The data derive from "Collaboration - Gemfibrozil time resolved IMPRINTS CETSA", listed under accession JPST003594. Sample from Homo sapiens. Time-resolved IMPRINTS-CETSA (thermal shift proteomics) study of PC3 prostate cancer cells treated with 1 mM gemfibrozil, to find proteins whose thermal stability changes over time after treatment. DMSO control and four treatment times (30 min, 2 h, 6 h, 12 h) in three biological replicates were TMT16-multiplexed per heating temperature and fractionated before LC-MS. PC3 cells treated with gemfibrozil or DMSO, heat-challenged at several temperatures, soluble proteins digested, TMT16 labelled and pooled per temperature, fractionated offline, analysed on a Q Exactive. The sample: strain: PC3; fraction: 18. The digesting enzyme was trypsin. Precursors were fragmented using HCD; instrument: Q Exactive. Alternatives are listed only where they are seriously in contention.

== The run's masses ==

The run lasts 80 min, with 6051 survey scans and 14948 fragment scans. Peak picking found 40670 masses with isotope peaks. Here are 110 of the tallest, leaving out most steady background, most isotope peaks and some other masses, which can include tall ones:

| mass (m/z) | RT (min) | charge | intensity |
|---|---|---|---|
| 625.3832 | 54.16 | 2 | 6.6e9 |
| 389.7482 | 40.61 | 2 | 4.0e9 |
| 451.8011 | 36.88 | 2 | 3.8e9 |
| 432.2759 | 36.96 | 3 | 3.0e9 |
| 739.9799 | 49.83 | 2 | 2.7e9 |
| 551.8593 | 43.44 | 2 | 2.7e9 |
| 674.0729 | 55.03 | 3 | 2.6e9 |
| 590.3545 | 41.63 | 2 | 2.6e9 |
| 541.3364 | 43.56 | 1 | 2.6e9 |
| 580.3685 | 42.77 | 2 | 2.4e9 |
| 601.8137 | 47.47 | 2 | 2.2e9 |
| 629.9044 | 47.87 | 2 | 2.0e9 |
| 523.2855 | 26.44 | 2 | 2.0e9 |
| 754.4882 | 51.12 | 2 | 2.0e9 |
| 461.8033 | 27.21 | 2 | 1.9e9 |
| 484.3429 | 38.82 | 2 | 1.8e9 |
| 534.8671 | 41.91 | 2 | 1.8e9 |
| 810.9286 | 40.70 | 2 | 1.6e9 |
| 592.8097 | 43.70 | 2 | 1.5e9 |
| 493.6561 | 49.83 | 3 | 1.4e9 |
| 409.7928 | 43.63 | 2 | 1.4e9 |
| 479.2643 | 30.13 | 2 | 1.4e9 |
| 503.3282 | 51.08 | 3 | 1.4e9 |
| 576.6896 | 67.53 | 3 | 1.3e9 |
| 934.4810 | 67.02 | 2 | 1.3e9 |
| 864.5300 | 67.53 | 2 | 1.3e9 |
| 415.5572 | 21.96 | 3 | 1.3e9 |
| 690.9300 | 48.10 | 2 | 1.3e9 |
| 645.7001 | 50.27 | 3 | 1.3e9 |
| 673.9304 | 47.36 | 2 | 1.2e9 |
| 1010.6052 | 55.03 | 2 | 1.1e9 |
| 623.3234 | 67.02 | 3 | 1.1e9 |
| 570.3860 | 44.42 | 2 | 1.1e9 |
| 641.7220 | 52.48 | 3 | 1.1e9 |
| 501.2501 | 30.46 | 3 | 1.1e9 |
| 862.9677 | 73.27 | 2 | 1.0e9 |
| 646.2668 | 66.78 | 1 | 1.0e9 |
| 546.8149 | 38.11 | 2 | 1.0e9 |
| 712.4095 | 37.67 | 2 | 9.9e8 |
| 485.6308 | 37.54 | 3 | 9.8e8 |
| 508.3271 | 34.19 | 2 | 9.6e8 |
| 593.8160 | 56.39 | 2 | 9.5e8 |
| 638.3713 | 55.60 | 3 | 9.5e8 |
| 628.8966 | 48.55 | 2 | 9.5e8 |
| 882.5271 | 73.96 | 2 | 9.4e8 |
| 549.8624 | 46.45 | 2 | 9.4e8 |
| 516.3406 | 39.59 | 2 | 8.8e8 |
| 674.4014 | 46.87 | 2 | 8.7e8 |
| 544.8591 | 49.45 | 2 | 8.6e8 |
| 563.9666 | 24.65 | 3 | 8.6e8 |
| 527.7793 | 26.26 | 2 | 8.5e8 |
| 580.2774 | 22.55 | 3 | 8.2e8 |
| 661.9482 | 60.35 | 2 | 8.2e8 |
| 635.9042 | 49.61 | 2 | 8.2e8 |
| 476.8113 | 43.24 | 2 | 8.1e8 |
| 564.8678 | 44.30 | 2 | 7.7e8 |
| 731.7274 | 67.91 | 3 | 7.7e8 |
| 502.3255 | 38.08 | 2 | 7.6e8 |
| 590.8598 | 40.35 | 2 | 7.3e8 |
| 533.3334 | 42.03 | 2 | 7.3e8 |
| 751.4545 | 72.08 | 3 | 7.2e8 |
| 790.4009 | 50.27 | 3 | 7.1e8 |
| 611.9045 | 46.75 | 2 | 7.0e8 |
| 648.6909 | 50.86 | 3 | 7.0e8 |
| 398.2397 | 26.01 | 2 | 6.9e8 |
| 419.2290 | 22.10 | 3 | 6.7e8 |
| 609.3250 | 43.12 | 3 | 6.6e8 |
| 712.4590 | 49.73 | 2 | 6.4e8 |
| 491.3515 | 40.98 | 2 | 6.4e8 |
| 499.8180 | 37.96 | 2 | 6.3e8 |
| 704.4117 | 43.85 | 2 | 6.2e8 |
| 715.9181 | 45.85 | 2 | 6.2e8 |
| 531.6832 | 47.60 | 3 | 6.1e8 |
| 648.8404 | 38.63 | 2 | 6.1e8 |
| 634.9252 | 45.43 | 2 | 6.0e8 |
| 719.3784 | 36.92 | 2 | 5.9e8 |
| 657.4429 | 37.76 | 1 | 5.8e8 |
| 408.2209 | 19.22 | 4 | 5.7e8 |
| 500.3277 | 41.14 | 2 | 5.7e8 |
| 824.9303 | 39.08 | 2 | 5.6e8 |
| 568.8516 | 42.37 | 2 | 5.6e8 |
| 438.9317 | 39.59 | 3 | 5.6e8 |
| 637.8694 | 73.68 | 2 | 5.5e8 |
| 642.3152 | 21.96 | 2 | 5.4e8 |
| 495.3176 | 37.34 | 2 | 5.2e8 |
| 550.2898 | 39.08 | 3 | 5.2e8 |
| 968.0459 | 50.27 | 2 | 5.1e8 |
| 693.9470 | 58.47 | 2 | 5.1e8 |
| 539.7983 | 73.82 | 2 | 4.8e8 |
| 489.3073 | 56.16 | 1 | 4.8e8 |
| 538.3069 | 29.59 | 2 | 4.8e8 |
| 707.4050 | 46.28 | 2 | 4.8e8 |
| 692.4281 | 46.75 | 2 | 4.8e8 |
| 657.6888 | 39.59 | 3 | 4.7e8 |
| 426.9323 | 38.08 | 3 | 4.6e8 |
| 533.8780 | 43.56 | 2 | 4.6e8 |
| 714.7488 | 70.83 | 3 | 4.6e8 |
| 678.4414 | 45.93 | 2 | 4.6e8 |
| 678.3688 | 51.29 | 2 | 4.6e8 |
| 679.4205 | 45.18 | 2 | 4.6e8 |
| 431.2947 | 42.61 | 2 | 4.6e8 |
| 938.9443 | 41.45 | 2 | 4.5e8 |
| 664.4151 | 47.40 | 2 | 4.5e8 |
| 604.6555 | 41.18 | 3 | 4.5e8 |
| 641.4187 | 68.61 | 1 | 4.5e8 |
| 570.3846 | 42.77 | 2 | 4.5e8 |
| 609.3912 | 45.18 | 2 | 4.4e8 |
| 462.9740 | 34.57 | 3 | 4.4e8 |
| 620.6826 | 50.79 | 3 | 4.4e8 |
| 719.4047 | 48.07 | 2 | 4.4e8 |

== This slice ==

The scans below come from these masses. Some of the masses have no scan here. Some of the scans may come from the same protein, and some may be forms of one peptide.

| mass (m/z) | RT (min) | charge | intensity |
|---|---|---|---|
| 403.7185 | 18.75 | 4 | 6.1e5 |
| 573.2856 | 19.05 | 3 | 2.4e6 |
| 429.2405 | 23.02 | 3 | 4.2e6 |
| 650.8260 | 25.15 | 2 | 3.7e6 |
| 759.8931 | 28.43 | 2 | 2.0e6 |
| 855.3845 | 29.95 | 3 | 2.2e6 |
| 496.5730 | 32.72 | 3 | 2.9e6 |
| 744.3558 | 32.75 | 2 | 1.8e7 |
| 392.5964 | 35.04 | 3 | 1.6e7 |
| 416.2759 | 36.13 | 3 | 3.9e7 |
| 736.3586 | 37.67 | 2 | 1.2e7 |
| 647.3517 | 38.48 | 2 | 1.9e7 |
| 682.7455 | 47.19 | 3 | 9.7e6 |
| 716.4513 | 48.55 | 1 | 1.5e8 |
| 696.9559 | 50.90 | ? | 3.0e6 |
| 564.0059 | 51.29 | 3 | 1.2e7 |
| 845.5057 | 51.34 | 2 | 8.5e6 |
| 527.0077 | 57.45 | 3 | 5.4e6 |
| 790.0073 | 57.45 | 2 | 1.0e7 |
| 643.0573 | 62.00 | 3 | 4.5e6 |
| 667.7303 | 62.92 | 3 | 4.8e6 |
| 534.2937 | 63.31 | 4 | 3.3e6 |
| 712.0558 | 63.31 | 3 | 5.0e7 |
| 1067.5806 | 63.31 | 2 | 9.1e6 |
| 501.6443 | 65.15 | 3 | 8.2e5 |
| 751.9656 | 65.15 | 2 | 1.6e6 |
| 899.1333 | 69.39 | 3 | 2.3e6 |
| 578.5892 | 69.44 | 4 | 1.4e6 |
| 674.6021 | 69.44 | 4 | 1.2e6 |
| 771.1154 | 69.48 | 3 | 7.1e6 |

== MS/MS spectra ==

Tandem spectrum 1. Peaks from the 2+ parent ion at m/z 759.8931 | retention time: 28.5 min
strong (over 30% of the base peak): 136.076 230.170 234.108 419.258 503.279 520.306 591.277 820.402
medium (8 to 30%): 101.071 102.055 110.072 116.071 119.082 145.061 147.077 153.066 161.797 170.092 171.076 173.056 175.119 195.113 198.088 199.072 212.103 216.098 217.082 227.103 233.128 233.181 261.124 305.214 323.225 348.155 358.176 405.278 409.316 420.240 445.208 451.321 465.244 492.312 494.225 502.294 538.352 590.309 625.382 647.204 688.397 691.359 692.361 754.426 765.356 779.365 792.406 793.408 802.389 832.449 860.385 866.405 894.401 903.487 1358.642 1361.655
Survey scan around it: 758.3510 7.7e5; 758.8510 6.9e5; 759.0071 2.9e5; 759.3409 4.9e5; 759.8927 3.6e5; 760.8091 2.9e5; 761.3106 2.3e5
Leading candidate: [TMTpro]-DETDESSK[TMTpro], 90%
Source protein: tRNA (guanine(6)-N(2))-methyltransferase THUMP3 (THUMPD3, Q9BV44)
Matched peaks: 451.32 = y1, 538.35 = y2, 625.38 = y3, 754.43 = y4, 420.24 = b1, 765.36 = b4, 894.40 = b5, 866.41 = a5, 102.06 = imm(E), 305.21 = cleaved tag

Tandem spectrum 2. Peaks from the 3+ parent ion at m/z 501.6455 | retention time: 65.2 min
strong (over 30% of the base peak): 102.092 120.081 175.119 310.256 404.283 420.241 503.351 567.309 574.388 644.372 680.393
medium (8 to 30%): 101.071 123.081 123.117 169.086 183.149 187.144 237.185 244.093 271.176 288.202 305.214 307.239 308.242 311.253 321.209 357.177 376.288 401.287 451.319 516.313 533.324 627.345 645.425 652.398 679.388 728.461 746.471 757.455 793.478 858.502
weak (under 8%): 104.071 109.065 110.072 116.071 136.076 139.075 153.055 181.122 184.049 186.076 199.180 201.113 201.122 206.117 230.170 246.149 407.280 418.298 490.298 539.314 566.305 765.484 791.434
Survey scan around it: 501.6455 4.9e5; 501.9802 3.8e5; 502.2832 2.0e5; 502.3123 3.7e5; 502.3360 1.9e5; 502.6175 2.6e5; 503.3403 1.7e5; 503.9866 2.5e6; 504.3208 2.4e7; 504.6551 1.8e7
Leading candidate: [TMTpro]-VVAATLQDIIR, 99%
Source protein: Glycogen phosphorylase, brain form (PYGB, P11216) (or a close relative)
Matched peaks: 175.12 = y1, 288.20 = y2, 401.29 = y3, 516.31 = y4, 644.37 = y5, 757.46 = y6, 858.50 = y7, 404.28 = b1, 503.35 = b2, 574.39 = b3, 645.43 = b4, 746.47 = b5, 271.18 = y2-NH3, 627.35 = y5-NH3, 728.46 = b5-H2O, 376.29 = a1, 357.18 = internal LQD, 101.07 = imm(Q), 305.21 = cleaved tag

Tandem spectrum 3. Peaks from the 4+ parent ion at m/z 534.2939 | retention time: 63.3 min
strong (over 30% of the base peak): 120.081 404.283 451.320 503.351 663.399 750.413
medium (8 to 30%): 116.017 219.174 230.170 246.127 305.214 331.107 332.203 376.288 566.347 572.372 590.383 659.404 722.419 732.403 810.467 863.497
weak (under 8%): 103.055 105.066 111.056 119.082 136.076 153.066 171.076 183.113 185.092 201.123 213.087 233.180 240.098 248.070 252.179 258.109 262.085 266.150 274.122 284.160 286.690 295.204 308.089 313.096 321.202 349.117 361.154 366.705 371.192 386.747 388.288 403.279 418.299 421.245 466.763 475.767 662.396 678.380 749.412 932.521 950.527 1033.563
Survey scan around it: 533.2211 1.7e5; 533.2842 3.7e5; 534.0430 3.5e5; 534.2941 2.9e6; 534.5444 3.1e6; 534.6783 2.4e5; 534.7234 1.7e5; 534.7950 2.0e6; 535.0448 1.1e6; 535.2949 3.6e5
Leading candidate: [TMTpro]-VVSC[Carbamidomethyl]LSTC[Carbamidomethyl]IFPDK[TMTpro], 99%
Source protein: GDP-L-fucose synthase (GFUS, Q13630)
Matched peaks: 451.32 = y1, 566.35 = y2, 663.40 = y3, 332.20 = y3^2, 810.47 = y4, 404.28 = b1, 503.35 = b2, 590.38 = b3, 750.41 = b4, 863.50 = b5, 950.53 = b6, 572.37 = b3-H2O, 732.40 = b4-H2O, 932.52 = b6-H2O, 1033.56 = b7-H2O, 376.29 = a1, 722.42 = a4, 183.11 = internal LS-H2O, 185.09 = internal PD-CO, 201.12 = internal LS, 213.09 = internal PD, 246.13 = internal C[Carbamidomethyl]L-CO, 248.07 = internal SC[Carbamidomethyl], 262.09 = internal TC[Carbamidomethyl], 274.12 = internal C[Carbamidomethyl]L, 331.11 = internal STC[Carbamidomethyl]-H2O, 349.12 = internal STC[Carbamidomethyl], 361.15 = internal SC[Carbamidomethyl]L, 120.08 = imm(F), 305.21 = cleaved tag

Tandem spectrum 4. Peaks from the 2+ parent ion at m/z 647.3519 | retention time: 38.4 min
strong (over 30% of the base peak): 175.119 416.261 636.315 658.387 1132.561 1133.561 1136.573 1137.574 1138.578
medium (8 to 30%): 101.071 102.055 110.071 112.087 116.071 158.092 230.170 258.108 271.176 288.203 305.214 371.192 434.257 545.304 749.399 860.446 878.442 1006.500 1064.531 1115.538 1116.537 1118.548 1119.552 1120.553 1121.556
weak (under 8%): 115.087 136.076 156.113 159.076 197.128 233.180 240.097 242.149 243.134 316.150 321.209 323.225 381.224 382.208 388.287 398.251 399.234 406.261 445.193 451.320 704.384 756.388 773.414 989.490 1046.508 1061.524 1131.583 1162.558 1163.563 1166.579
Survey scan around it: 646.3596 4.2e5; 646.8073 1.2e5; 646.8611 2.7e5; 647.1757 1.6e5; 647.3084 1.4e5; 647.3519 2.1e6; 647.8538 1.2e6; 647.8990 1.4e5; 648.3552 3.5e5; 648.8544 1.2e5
Leading candidate: [TMTpro]-ESDIEQLR, 99%
Source protein: Rho-associated protein kinase 1 (ROCK1, Q13464)
Matched peaks: 175.12 = y1, 288.20 = y2, 416.26 = y3, 545.30 = y4, 658.39 = y5, 773.41 = y6, 860.45 = y7, 434.26 = b1, 636.32 = b3, 749.40 = b4, 878.44 = b5, 1006.50 = b6, 158.09 = y1-NH3, 271.18 = y2-NH3, 398.25 = y3-H2O, 399.23 = y3-NH3, 756.39 = y6-NH3, 406.26 = a1, 240.10 = internal EQ-H2O, 242.15 = internal QL, 243.13 = internal IE, 258.11 = internal EQ, 316.15 = internal SDI, 371.19 = internal IEQ, 445.19 = internal SDIE, 101.07 = imm(Q), 102.06 = imm(E), 112.09 = imm(R-NH3), 305.21 = cleaved tag

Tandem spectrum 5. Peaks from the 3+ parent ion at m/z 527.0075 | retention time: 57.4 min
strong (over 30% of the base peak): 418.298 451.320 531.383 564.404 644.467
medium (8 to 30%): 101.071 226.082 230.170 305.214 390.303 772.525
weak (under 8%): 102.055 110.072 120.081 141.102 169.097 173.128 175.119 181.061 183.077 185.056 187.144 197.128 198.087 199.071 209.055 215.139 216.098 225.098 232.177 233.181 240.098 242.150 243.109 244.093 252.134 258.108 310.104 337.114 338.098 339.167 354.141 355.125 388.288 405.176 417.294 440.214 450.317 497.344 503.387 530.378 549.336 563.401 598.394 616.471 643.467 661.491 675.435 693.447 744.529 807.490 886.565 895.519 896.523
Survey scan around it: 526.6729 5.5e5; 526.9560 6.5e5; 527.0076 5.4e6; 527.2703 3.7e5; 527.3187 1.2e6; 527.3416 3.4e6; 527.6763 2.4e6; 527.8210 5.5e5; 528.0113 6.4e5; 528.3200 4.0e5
Leading candidate: [TMTpro]-LLLQNELK[TMTpro], 99%
Source protein: Rho-associated protein kinase 1 (ROCK1, Q13464)
Matched peaks: 451.32 = y1, 564.40 = y2, 693.45 = y3, 807.49 = y4, 418.30 = b1, 531.38 = b2, 644.47 = b3, 772.53 = b4, 886.57 = b5, 675.44 = y3-H2O, 390.30 = a1, 503.39 = a2, 616.47 = a3, 744.53 = a4, 216.10 = internal NE-CO, 226.08 = internal NE-H2O, 242.15 = internal LQ, 243.11 = internal QN, 244.09 = internal NE, 101.07 = imm(Q), 102.06 = imm(E), 305.21 = cleaved tag

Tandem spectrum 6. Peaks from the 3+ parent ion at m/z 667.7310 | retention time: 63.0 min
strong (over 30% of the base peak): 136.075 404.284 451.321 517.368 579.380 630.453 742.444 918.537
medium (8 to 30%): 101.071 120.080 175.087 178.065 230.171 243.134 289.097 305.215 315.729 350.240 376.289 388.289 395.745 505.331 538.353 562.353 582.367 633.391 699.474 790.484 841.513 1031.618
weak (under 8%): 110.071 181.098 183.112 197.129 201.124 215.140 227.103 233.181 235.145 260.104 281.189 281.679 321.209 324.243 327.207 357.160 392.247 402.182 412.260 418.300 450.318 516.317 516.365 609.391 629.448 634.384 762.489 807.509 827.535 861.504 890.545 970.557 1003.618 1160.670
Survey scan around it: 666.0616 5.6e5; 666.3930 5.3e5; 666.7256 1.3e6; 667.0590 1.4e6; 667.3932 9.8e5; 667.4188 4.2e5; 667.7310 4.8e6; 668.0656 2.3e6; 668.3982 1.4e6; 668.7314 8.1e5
Leading candidate: [TMTpro]-VILC[Carbamidomethyl]QLEVYQK[TMTpro], 99%
Source protein: BRCA1-A complex subunit RAP80 (UIMC1, Q96RL1)
Matched peaks: 451.32 = y1, 579.38 = y2, 742.44 = y3, 841.51 = y4, 970.56 = y5, 404.28 = b1, 517.37 = b2, 630.45 = b3, 790.48 = b4, 918.54 = b5, 1031.62 = b6, 1160.67 = b7, 562.35 = y2-NH3, 281.68 = y2-NH3^2, 376.29 = a1, 762.49 = a4, 890.55 = a5, 215.14 = internal LE-CO, 243.13 = internal LE, 289.10 = internal C[Carbamidomethyl]Q, 402.18 = internal LC[Carbamidomethyl]Q, 101.07 = imm(Q), 136.08 = imm(Y), 305.22 = cleaved tag

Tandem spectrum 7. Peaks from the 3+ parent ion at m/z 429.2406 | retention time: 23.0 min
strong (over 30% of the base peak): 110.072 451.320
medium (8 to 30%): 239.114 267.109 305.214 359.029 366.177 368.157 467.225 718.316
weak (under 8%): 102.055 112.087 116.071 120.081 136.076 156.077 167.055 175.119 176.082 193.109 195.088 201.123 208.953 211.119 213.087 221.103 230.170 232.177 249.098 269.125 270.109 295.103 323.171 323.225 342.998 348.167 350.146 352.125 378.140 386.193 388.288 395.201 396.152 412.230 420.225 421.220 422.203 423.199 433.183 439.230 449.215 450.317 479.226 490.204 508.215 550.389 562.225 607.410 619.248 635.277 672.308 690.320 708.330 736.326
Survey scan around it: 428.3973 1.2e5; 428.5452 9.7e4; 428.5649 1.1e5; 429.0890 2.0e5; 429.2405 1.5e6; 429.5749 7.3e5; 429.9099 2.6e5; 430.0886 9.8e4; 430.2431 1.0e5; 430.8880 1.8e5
Leading candidate: VEHTPDGVK[TMTpro], 99%
Source protein: Glycogen phosphorylase, brain form (PYGB, P11216)
Matched peaks: 451.32 = y1, 550.39 = y2, 607.41 = y3, 366.18 = b3, 467.23 = b4, 736.33 = b7, 348.17 = b3-H2O, 449.22 = b4-H2O, 718.32 = b7-H2O, 201.12 = a2, 439.23 = a4, 708.33 = a7, 211.12 = internal HT-CO, 213.09 = internal PD, 221.10 = internal HT-H2O, 239.11 = internal HT, 249.10 = internal EH-H2O, 267.11 = internal EH, 270.11 = internal PDG, 350.15 = internal EHT-H2O, 368.16 = internal EHT, 102.06 = imm(E), 110.07 = imm(H), 305.21 = cleaved tag

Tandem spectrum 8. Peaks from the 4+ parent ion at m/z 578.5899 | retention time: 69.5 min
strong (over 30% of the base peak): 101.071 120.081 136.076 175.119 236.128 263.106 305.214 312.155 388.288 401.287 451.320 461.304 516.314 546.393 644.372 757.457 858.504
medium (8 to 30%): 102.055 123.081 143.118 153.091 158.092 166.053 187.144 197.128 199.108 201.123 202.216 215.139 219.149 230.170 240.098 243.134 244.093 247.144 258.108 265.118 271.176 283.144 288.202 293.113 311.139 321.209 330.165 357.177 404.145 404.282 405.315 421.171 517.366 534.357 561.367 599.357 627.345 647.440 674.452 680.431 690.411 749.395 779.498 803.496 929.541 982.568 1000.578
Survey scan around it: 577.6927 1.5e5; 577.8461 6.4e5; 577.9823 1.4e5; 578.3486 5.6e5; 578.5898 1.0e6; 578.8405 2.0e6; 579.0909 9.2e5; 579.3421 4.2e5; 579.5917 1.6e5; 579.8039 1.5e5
Relative to scan 2, the neutral mass is about 808.42 Da heavier. The peaks in common include scan 2's y1, y2, y3, y4, y5, y6 and y7.
Leading candidate: LK[TMTpro]QEYFVVAATLQDIIR, 99%
Source protein: Glycogen phosphorylase, brain form (PYGB, P11216) (or a close relative)
Matched peaks: 175.12 = y1, 288.20 = y2, 401.29 = y3, 516.31 = y4, 644.37 = y5, 757.46 = y6, 858.50 = y7, 929.54 = y8, 1000.58 = y9, 546.39 = b2, 674.45 = b3, 803.50 = b4, 158.09 = y1-NH3, 271.18 = y2-NH3, 627.35 = y5-NH3, 982.57 = y9-H2O, 357.18 = internal LQD, 421.17 = internal QEY, 690.41 = internal K[TMTpro]QE, 101.07 = imm(Q), 102.06 = imm(E), 120.08 = imm(F), 136.08 = imm(Y), 305.21 = cleaved tag

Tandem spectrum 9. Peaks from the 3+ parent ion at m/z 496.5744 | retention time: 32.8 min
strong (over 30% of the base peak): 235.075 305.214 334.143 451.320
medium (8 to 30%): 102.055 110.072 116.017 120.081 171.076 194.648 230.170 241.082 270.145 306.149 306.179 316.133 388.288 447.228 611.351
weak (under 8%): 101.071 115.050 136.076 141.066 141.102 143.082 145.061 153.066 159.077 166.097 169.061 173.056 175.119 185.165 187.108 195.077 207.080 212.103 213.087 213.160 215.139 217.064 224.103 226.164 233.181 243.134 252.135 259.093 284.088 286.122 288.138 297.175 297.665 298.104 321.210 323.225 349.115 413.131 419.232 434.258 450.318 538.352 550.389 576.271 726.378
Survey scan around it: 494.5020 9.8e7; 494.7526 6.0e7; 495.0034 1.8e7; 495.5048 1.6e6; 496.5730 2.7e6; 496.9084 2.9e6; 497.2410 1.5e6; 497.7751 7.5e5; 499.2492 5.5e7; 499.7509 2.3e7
Leading candidate: M[Oxidation]SVIEEGDC[Carbamidomethyl]K[TMTpro], 99%
Source protein: Glycogen phosphorylase, brain form (PYGB, P11216)
Matched peaks: 451.32 = y1, 226.16 = y1^2, 611.35 = y2, 306.18 = y2^2, 726.38 = y3, 235.08 = b2, 334.14 = b3, 447.23 = b4, 576.27 = b5, 297.67 = y2-NH3^2, 171.08 = b2-CH4SO, 217.06 = b2-H2O, 270.15 = b3-CH4SO, 316.13 = b3-H2O, 207.08 = a2, 306.15 = a3, 419.23 = a4, 145.06 = internal GD-CO, 173.06 = internal GD, 185.17 = internal VI-CO, 187.11 = internal SV, 213.16 = internal VI, 215.14 = internal IE-CO, 241.08 = internal EE-H2O, 243.13 = internal IE, 259.09 = internal EE, 102.06 = imm(E), 305.21 = cleaved tag

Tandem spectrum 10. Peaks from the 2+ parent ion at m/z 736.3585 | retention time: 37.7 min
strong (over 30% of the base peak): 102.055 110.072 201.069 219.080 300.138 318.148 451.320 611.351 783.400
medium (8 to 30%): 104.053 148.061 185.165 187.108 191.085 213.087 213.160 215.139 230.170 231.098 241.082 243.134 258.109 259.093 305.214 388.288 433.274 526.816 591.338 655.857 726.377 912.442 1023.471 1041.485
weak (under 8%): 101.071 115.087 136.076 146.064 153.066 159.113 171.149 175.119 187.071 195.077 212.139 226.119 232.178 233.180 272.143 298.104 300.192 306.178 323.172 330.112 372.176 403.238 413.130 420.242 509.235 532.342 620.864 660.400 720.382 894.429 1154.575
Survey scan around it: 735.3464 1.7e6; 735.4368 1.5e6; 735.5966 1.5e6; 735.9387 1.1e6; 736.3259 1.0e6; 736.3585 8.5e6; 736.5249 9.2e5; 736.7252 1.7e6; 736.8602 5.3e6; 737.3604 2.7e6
Relative to scan 9, the neutral mass is about 16.00 Da lighter. Shared peaks include scan 9's y1, y2 and y3. Moved by the same mass: that scan's b2 to 219.08, b3 to 318.15.
Leading candidate: MSVIEEGDC[Carbamidomethyl]K[TMTpro], 99%
Source protein: Glycogen phosphorylase, brain form (PYGB, P11216)
Matched peaks: 451.32 = y1, 611.35 = y2, 726.38 = y3, 783.40 = y4, 912.44 = y5, 1041.49 = y6, 1154.58 = y7, 219.08 = b2, 318.15 = b3, 894.43 = y5-H2O, 1023.47 = y6-H2O, 201.07 = b2-H2O, 300.14 = b3-H2O, 191.09 = a2, 159.11 = internal SV-CO, 185.17 = internal VI-CO, 187.07 = internal EG, 187.11 = internal SV, 213.16 = internal VI, 215.14 = internal IE-CO, 231.10 = internal EE-CO, 241.08 = internal EE-H2O, 243.13 = internal IE, 259.09 = internal EE, 300.19 = internal SVI, 372.18 = internal IEE, 102.06 = imm(E), 104.05 = imm(M), 305.21 = cleaved tag

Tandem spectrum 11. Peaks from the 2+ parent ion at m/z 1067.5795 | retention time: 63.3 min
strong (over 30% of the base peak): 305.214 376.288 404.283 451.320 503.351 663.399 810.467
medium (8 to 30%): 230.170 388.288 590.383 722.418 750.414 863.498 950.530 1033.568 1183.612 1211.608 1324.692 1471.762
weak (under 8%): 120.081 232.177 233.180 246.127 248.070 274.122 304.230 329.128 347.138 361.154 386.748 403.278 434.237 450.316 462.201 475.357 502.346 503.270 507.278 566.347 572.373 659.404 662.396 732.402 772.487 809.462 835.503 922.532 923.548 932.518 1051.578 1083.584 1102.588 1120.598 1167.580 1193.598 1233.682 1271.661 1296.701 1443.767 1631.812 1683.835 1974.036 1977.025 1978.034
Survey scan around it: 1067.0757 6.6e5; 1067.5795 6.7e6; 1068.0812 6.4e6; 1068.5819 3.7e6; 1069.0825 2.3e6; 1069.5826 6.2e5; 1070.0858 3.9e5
Same neutral mass as scan 3, at another charge and at about the same time. Recurring here: scan 3's b3, b4, b5, b6, y1, y2, y3 and y4.
Leading candidate: [TMTpro]-VVSC[Carbamidomethyl]LSTC[Carbamidomethyl]IFPDK[TMTpro], 99%
Source protein: GDP-L-fucose synthase (GFUS, Q13630)
Matched peaks: 451.32 = y1, 566.35 = y2, 663.40 = y3, 810.47 = y4, 923.55 = y5, 1083.58 = y6, 1271.66 = y8, 1631.81 = y11, 404.28 = b1, 503.35 = b2, 590.38 = b3, 750.41 = b4, 863.50 = b5, 950.53 = b6, 1051.58 = b7, 1211.61 = b8, 1324.69 = b9, 1471.76 = b10, 1683.84 = b12, 572.37 = b3-H2O, 732.40 = b4-H2O, 932.52 = b6-H2O, 1033.57 = b7-H2O, 1193.60 = b8-H2O, 376.29 = a1, 475.36 = a2, 722.42 = a4, 835.50 = a5, 922.53 = a6, 1183.61 = a8, 1296.70 = a9, 1443.77 = a10, 246.13 = internal C[Carbamidomethyl]L-CO, 248.07 = internal SC[Carbamidomethyl], 274.12 = internal C[Carbamidomethyl]L, 329.13 = internal VSC[Carbamidomethyl]-H2O, 347.14 = internal VSC[Carbamidomethyl], 361.15 = internal SC[Carbamidomethyl]L, 462.20 = internal C[Carbamidomethyl]LST, 120.08 = imm(F), 305.21 = cleaved tag

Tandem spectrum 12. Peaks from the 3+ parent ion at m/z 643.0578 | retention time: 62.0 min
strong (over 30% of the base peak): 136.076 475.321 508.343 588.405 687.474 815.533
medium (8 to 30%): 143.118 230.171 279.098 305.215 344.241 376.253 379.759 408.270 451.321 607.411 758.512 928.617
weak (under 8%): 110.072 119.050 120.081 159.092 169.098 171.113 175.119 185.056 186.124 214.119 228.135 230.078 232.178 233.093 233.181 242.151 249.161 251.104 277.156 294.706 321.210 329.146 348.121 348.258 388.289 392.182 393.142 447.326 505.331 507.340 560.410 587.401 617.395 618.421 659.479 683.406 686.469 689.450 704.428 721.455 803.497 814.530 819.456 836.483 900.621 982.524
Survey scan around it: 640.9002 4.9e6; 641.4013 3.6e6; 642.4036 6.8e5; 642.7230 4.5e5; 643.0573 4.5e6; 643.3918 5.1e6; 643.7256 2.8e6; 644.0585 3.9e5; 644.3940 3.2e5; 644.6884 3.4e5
Leading candidate: [TMTpro]-AVLVAGLYDNVGK[TMTpro], 99%
Source protein: ATP-dependent RNA helicase DHX29 (DHX29, Q7Z478)
Matched peaks: 451.32 = y1, 508.34 = y2, 607.41 = y3, 721.46 = y4, 836.48 = y5, 376.25 = b1, 475.32 = b2, 588.41 = b3, 687.47 = b4, 758.51 = b5, 815.53 = b6, 928.62 = b7, 704.43 = y4-NH3, 819.46 = y5-NH3, 982.52 = y6-NH3, 348.26 = a1, 447.33 = a2, 560.41 = a3, 659.48 = a4, 900.62 = a7, 143.12 = internal VA-CO, 171.11 = internal VA, 186.12 = internal NV-CO, 214.12 = internal NV, 228.14 = internal VAG, 230.08 = internal DN, 242.15 = internal AGL, 249.16 = internal LY-CO, 251.10 = internal YD-CO, 277.16 = internal LY, 279.10 = internal YD, 329.15 = internal DNV, 392.18 = internal LYD, 393.14 = internal YDN, 136.08 = imm(Y), 305.22 = cleaved tag

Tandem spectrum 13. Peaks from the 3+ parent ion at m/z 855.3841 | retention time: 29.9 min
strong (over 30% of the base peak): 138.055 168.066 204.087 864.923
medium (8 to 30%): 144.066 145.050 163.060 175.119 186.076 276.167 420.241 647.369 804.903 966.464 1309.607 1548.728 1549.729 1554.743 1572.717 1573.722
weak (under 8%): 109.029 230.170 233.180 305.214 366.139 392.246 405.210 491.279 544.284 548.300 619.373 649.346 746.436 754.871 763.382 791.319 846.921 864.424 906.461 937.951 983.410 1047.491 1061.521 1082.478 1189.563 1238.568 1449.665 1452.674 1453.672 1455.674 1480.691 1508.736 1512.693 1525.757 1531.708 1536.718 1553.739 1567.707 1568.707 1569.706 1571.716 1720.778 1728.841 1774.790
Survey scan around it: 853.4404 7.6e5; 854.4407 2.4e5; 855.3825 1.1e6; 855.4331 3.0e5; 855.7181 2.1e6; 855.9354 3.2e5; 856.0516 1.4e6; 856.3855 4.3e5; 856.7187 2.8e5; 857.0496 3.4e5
Leading candidate: [TMTpro]-DAGVVC[Carbamidomethyl]TN[Glycan:HexNAc2Hex3Fuc1]ETR, 90%
Source protein: Galectin-3-binding protein (LGALS3BP, Q08380)
Matched peaks: 175.12 = y1, 276.17 = y2, 405.21 = y3, 420.24 = b1, 491.28 = b2, 548.30 = b3, 647.37 = b4, 746.44 = b5, 906.46 = b6, 392.25 = a1, 619.37 = a4, 138.06 = HexNAc fragment, 144.07 = HexNAc fragment, 168.07 = HexNAc-2H2O, 186.08 = HexNAc-H2O, 204.09 = HexNAc, 366.14 = HexHexNAc, 763.38 = Y0^2, 864.92 = Y1^2, 937.95 = Y1+Fuc^2, 966.46 = Y2^2, 1047.49 = Y3^2, 1525.76 = Y0, 1728.84 = Y1, 305.21 = cleaved tag

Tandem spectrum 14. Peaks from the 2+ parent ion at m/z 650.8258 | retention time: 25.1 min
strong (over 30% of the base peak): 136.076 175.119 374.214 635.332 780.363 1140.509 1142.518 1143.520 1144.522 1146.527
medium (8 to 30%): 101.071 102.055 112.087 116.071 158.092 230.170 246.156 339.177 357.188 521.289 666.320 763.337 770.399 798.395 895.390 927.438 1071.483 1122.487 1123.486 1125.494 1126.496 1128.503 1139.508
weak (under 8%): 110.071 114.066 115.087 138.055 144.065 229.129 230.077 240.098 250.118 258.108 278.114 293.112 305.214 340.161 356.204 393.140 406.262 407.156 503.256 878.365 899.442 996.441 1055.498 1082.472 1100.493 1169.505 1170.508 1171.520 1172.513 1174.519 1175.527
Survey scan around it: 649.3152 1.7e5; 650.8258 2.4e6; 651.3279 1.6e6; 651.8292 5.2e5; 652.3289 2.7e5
Leading candidate: [TMTpro]-TDNYEQAR, 99%
Source protein: GDP-L-fucose synthase (GFUS, Q13630)
Matched peaks: 175.12 = y1, 246.16 = y2, 374.21 = y3, 503.26 = y4, 666.32 = y5, 780.36 = y6, 895.39 = y7, 406.26 = b1, 521.29 = b2, 635.33 = b3, 798.40 = b4, 927.44 = b5, 1055.50 = b6, 158.09 = y1-NH3, 229.13 = y2-NH3, 356.20 = y3-H2O, 357.19 = y3-NH3, 763.34 = y6-NH3, 878.37 = y7-NH3, 770.40 = a4, 899.44 = a5, 230.08 = internal DN, 240.10 = internal EQ-H2O, 250.12 = internal NY-CO, 258.11 = internal EQ, 278.11 = internal NY, 293.11 = internal YE, 393.14 = internal DNY, 407.16 = internal NYE, 101.07 = imm(Q), 102.06 = imm(E), 112.09 = imm(R-NH3), 136.08 = imm(Y), 305.21 = cleaved tag

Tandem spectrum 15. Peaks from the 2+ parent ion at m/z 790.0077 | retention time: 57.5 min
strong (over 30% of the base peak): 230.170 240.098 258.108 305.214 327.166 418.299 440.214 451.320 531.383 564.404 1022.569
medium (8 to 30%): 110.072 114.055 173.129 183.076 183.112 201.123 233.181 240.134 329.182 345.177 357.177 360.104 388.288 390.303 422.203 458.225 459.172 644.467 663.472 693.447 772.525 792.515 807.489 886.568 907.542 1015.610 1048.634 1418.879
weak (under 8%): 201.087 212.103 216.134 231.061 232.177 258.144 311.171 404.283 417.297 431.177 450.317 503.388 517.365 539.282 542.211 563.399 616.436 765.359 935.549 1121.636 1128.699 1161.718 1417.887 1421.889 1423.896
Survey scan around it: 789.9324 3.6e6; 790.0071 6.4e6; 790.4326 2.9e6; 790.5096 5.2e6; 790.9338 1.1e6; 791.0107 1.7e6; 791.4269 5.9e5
The same neutral mass as scan 5, in a different charge state and at about the same time. The peaks in common include scan 5's b2, b3, b4, b5, y1, y2, y3 and y4.
Leading candidate: [TMTpro]-LLLQNELK[TMTpro], 99%
Source protein: Rho-associated protein kinase 1 (ROCK1, Q13464)
Matched peaks: 451.32 = y1, 564.40 = y2, 693.45 = y3, 807.49 = y4, 935.55 = y5, 1048.63 = y6, 1161.72 = y7, 418.30 = b1, 531.38 = b2, 644.47 = b3, 772.53 = b4, 886.57 = b5, 1015.61 = b6, 1128.70 = b7, 390.30 = a1, 503.39 = a2, 357.18 = internal NEL, 305.21 = cleaved tag

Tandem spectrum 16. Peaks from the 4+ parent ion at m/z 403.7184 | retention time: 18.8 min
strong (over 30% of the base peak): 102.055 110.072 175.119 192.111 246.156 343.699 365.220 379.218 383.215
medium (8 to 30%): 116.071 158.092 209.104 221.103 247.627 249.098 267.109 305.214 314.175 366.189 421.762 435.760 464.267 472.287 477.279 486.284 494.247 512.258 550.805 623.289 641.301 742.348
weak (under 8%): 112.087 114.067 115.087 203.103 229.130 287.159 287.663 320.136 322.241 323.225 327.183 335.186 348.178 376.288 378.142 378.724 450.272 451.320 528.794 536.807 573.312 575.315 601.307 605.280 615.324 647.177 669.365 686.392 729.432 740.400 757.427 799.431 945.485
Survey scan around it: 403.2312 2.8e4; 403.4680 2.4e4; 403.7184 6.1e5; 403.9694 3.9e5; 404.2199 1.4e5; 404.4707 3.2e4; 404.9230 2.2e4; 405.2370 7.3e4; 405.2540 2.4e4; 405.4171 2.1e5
Leading candidate: not identified

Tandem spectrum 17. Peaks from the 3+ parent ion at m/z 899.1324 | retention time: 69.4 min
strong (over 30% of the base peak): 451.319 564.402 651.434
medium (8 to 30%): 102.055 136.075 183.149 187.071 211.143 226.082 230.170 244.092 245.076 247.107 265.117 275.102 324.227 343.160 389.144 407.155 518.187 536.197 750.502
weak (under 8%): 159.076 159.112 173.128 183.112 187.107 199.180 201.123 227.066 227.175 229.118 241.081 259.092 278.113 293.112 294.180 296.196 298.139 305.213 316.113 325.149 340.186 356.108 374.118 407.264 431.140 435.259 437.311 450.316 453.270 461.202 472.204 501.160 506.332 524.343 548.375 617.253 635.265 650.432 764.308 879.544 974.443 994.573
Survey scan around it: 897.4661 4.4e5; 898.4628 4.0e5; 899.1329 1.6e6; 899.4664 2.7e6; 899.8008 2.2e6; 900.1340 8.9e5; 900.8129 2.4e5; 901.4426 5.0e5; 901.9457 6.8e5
Leading candidate: EYNEVEPIILSVGEEDEVSIK[TMTpro], 99%
Source protein: GDP-L-fucose synthase (GFUS, Q13630)
Matched peaks: 451.32 = y1, 564.40 = y2, 651.43 = y3, 750.50 = y4, 879.54 = y5, 994.57 = y6, 293.11 = b2, 407.16 = b3, 536.20 = b4, 635.27 = b5, 764.31 = b6, 974.44 = b8, 275.10 = b2-H2O, 389.14 = b3-H2O, 518.19 = b4-H2O, 617.25 = b5-H2O, 102.06 = a1, 265.12 = a2, 159.08 = internal GE-CO, 159.11 = internal SV-CO, 173.13 = internal LS-CO, 183.11 = internal LS-H2O, 183.15 = internal PI-CO, 187.07 = internal GE, 187.11 = internal SV, 199.18 = internal II-CO, 201.12 = internal LS, 211.14 = internal PI, 226.08 = internal NE-H2O, 227.07 = internal ED-H2O, 227.18 = internal II, 229.12 = internal EV, 241.08 = internal EE-H2O, 244.09 = internal NE, 245.08 = internal ED, 259.09 = internal EE, 278.11 = internal YN, 316.11 = internal GEE, 324.23 = internal PII, 325.15 = internal NEV-H2O, 340.19 = internal EPI, 343.16 = internal NEV, 356.11 = internal EED-H2O, 374.12 = internal EED, 431.14 = internal GEED, 437.31 = internal PIIL, 453.27 = internal EPII, 472.20 = internal NEVE, 524.34 = internal PIILS, 136.08 = imm(Y), 305.21 = cleaved tag

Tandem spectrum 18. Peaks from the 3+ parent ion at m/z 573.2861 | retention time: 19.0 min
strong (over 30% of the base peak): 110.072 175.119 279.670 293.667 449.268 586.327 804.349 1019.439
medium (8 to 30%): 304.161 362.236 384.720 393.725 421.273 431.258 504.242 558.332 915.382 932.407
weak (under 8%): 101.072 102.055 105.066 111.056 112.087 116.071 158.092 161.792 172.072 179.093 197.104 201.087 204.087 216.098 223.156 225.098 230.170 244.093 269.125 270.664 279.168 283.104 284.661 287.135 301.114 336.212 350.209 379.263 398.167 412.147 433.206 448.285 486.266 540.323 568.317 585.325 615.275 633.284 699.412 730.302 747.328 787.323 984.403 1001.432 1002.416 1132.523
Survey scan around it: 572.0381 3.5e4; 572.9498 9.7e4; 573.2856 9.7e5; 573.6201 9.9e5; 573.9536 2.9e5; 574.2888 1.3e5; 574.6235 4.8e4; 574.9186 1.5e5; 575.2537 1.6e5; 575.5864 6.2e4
Leading candidate: [TMTpro]-GSHISQGNEAEER, 99%
Source protein: BRCA1-A complex subunit RAP80 (UIMC1, Q96RL1)
Matched peaks: 175.12 = y1, 304.16 = y2, 433.21 = y3, 504.24 = y4, 633.28 = y5, 747.33 = y6, 804.35 = y7, 932.41 = y8, 1019.44 = y9, 1132.52 = y10, 362.24 = b1, 449.27 = b2, 586.33 = b3, 293.67 = b3^2, 699.41 = b4, 350.21 = b4^2, 393.73 = b5^2, 486.27 = b7^2, 158.09 = y1-NH3, 287.14 = y2-NH3, 615.28 = y5-H2O, 730.30 = y6-NH3, 787.32 = y7-NH3, 915.38 = y8-NH3, 1001.43 = y9-H2O, 1002.42 = y9-NH3, 431.26 = b2-H2O, 568.32 = b3-H2O, 284.66 = b3-H2O^2, 384.72 = b5-H2O^2, 421.27 = a2, 558.33 = a3, 172.07 = internal GN, 197.10 = internal SH-CO, 201.09 = internal EA, 216.10 = internal SQ, 225.10 = internal SH, 244.09 = internal NE, 283.10 = internal GNE-H2O, 301.11 = internal GNE, 101.07 = imm(Q), 102.06 = imm(E), 110.07 = imm(H), 112.09 = imm(R-NH3)

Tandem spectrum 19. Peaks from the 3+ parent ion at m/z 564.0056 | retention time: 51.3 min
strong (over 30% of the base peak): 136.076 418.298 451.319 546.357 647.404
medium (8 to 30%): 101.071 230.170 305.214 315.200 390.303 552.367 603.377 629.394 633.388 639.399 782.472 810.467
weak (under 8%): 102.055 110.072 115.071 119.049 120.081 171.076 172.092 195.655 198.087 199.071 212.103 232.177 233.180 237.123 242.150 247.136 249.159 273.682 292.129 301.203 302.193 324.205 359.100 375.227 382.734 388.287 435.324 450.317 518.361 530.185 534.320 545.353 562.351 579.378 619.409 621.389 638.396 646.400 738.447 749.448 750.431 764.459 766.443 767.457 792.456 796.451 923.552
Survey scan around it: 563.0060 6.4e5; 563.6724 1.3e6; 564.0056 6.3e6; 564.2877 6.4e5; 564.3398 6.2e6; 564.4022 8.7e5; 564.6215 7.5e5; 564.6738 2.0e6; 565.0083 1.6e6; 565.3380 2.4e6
Leading candidate: [TMTpro]-IQTYLQSTK[TMTpro], 99%
Source protein: UMP-CMP kinase (CMPK1, P30085)
Matched peaks: 451.32 = y1, 552.37 = y2, 639.40 = y3, 767.46 = y4, 418.30 = b1, 546.36 = b2, 647.40 = b3, 810.47 = b4, 923.55 = b5, 621.39 = y3-H2O, 749.45 = y4-H2O, 750.43 = y4-NH3, 375.23 = y4-H2O^2, 629.39 = b3-H2O, 792.46 = b4-H2O, 390.30 = a1, 518.36 = a2, 619.41 = a3, 782.47 = a4, 242.15 = internal LQ, 101.07 = imm(Q), 136.08 = imm(Y), 305.21 = cleaved tag

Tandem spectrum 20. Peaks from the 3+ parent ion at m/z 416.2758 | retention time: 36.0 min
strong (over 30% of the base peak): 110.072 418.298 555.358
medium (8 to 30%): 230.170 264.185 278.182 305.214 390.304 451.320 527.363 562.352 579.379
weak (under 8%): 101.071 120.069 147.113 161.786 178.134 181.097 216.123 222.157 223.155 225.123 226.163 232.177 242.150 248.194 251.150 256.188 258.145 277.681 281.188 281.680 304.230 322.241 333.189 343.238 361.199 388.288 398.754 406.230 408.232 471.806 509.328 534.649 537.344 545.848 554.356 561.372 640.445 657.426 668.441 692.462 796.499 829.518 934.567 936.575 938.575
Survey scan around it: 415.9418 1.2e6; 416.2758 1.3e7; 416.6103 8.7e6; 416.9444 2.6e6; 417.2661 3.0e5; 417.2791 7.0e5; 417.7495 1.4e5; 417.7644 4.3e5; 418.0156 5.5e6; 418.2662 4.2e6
Leading candidate: no peptide assigned

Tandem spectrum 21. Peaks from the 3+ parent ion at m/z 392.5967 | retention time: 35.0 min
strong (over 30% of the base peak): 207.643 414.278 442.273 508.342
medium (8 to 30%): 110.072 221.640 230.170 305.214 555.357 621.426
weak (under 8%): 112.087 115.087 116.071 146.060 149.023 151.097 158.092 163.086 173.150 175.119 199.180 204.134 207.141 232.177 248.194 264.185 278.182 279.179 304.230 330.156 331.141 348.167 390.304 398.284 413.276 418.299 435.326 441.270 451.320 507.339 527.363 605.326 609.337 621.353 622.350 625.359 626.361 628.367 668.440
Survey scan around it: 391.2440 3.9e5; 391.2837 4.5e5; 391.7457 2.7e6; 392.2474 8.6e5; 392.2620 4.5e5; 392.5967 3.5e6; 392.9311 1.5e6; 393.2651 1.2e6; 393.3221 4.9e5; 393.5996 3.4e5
Leading candidate: none found

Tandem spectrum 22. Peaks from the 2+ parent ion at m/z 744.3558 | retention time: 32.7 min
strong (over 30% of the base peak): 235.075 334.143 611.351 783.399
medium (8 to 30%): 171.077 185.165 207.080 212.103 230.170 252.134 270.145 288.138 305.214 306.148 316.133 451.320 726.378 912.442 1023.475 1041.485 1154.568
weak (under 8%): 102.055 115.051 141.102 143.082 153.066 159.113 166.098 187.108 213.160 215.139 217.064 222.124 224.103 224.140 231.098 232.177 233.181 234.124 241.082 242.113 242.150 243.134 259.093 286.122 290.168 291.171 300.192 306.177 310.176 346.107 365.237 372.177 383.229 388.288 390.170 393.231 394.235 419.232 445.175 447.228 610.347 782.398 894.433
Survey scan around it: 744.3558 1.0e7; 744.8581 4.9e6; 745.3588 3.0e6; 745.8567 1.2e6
Same neutral mass as scan 9, at another charge and at about the same time. Shared peaks include that scan's b2, b3, b4, y1, y2 and y3.
Leading candidate: M[Oxidation]SVIEEGDC[Carbamidomethyl]K[TMTpro], 99%
Source protein: Glycogen phosphorylase, brain form (PYGB, P11216)
Matched peaks: 451.32 = y1, 611.35 = y2, 726.38 = y3, 783.40 = y4, 912.44 = y5, 1041.49 = y6, 1154.57 = y7, 235.08 = b2, 334.14 = b3, 447.23 = b4, 894.43 = y5-H2O, 1023.48 = y6-H2O, 171.08 = b2-CH4SO, 217.06 = b2-H2O, 270.15 = b3-CH4SO, 316.13 = b3-H2O, 383.23 = b4-CH4SO, 207.08 = a2, 306.15 = a3, 419.23 = a4, 159.11 = internal SV-CO, 185.17 = internal VI-CO, 187.11 = internal SV, 213.16 = internal VI, 215.14 = internal IE-CO, 231.10 = internal EE-CO, 241.08 = internal EE-H2O, 243.13 = internal IE, 259.09 = internal EE, 300.19 = internal SVI, 372.18 = internal IEE, 102.06 = imm(E), 305.21 = cleaved tag

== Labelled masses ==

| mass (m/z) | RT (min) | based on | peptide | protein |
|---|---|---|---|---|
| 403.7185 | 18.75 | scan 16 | unknown | - |
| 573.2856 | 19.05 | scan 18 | [TMTpro]-GSHISQGNEAEER | UIMC1 |
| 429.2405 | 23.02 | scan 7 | VEHTPDGVK[TMTpro] | PYGB |
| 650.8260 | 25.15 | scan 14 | [TMTpro]-TDNYEQAR | GFUS |
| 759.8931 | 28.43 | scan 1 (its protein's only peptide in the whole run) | [TMTpro]-DETDESSK[TMTpro] | THUMPD3 (rests on one peptide) |
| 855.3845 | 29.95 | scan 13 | [TMTpro]-DAGVVC[Carbamidomethyl]TN[Glycan:HexNAc2Hex3Fuc1]ETR | LGALS3BP |
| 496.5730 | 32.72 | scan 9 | M[Oxidation]SVIEEGDC[Carbamidomethyl]K[TMTpro] | PYGB |
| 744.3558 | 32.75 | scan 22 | M[Oxidation]SVIEEGDC[Carbamidomethyl]K[TMTpro] | PYGB |
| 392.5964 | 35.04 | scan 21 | unknown | - |
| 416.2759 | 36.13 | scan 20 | unknown | - |
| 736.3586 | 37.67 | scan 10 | MSVIEEGDC[Carbamidomethyl]K[TMTpro] | PYGB |
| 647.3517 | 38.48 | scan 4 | [TMTpro]-ESDIEQLR | ROCK1 |
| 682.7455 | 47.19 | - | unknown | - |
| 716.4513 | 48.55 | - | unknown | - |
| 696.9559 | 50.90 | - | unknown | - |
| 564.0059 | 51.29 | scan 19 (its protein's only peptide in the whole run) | [TMTpro]-IQTYLQSTK[TMTpro] | CMPK1 (rests on one peptide) |
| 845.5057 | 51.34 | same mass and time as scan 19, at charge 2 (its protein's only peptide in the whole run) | [TMTpro]-IQTYLQSTK[TMTpro] | CMPK1 (rests on one peptide) |
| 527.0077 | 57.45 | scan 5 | [TMTpro]-LLLQNELK[TMTpro] | ROCK1 |
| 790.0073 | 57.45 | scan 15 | [TMTpro]-LLLQNELK[TMTpro] | ROCK1 |
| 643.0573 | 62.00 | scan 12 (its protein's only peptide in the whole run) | [TMTpro]-AVLVAGLYDNVGK[TMTpro] | DHX29 (rests on one peptide) |
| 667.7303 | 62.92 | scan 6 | [TMTpro]-VILC[Carbamidomethyl]QLEVYQK[TMTpro] | UIMC1 |
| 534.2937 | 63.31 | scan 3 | [TMTpro]-VVSC[Carbamidomethyl]LSTC[Carbamidomethyl]IFPDK[TMTpro] | GFUS |
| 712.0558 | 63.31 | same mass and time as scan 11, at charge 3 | [TMTpro]-VVSC[Carbamidomethyl]LSTC[Carbamidomethyl]IFPDK[TMTpro] | GFUS |
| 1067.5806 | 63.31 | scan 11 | [TMTpro]-VVSC[Carbamidomethyl]LSTC[Carbamidomethyl]IFPDK[TMTpro] | GFUS |
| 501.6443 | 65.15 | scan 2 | [TMTpro]-VVAATLQDIIR | PYGB (or a close relative) |
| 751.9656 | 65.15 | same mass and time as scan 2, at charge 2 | [TMTpro]-VVAATLQDIIR | PYGB (or a close relative) |
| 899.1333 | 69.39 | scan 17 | EYNEVEPIILSVGEEDEVSIK[TMTpro] | GFUS |
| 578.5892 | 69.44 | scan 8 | LK[TMTpro]QEYFVVAATLQDIIR | PYGB (or a close relative) |
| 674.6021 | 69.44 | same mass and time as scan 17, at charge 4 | EYNEVEPIILSVGEEDEVSIK[TMTpro] | GFUS |
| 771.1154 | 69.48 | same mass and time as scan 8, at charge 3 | LK[TMTpro]QEYFVVAATLQDIIR | PYGB (or a close relative) |

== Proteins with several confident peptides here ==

- Scans 2, 7, 8, 9, 10 and 22: 4 peptides of Glycogen phosphorylase, brain form (PYGB, P11216). These scans cover residues 207-215, 294-310 and 429-438 of its 843 residues. 2 of the peptides could also come from a close relative.
- Scans 3, 11, 14 and 17: 3 peptides of GDP-L-fucose synthase (GFUS, Q13630). These scans cover residues 109-121, 233-253 and 313-320 of its 321 residues.
- Scans 4, 5 and 15: 2 peptides of Rho-associated protein kinase 1 (ROCK1, Q13464). These scans cover residues 784-791 and 1084-1091 of its 1354 residues.
- Scans 6 and 18: 2 peptides of BRCA1-A complex subunit RAP80 (UIMC1, Q96RL1). These scans cover residues 167-179 and 295-305 of its 719 residues.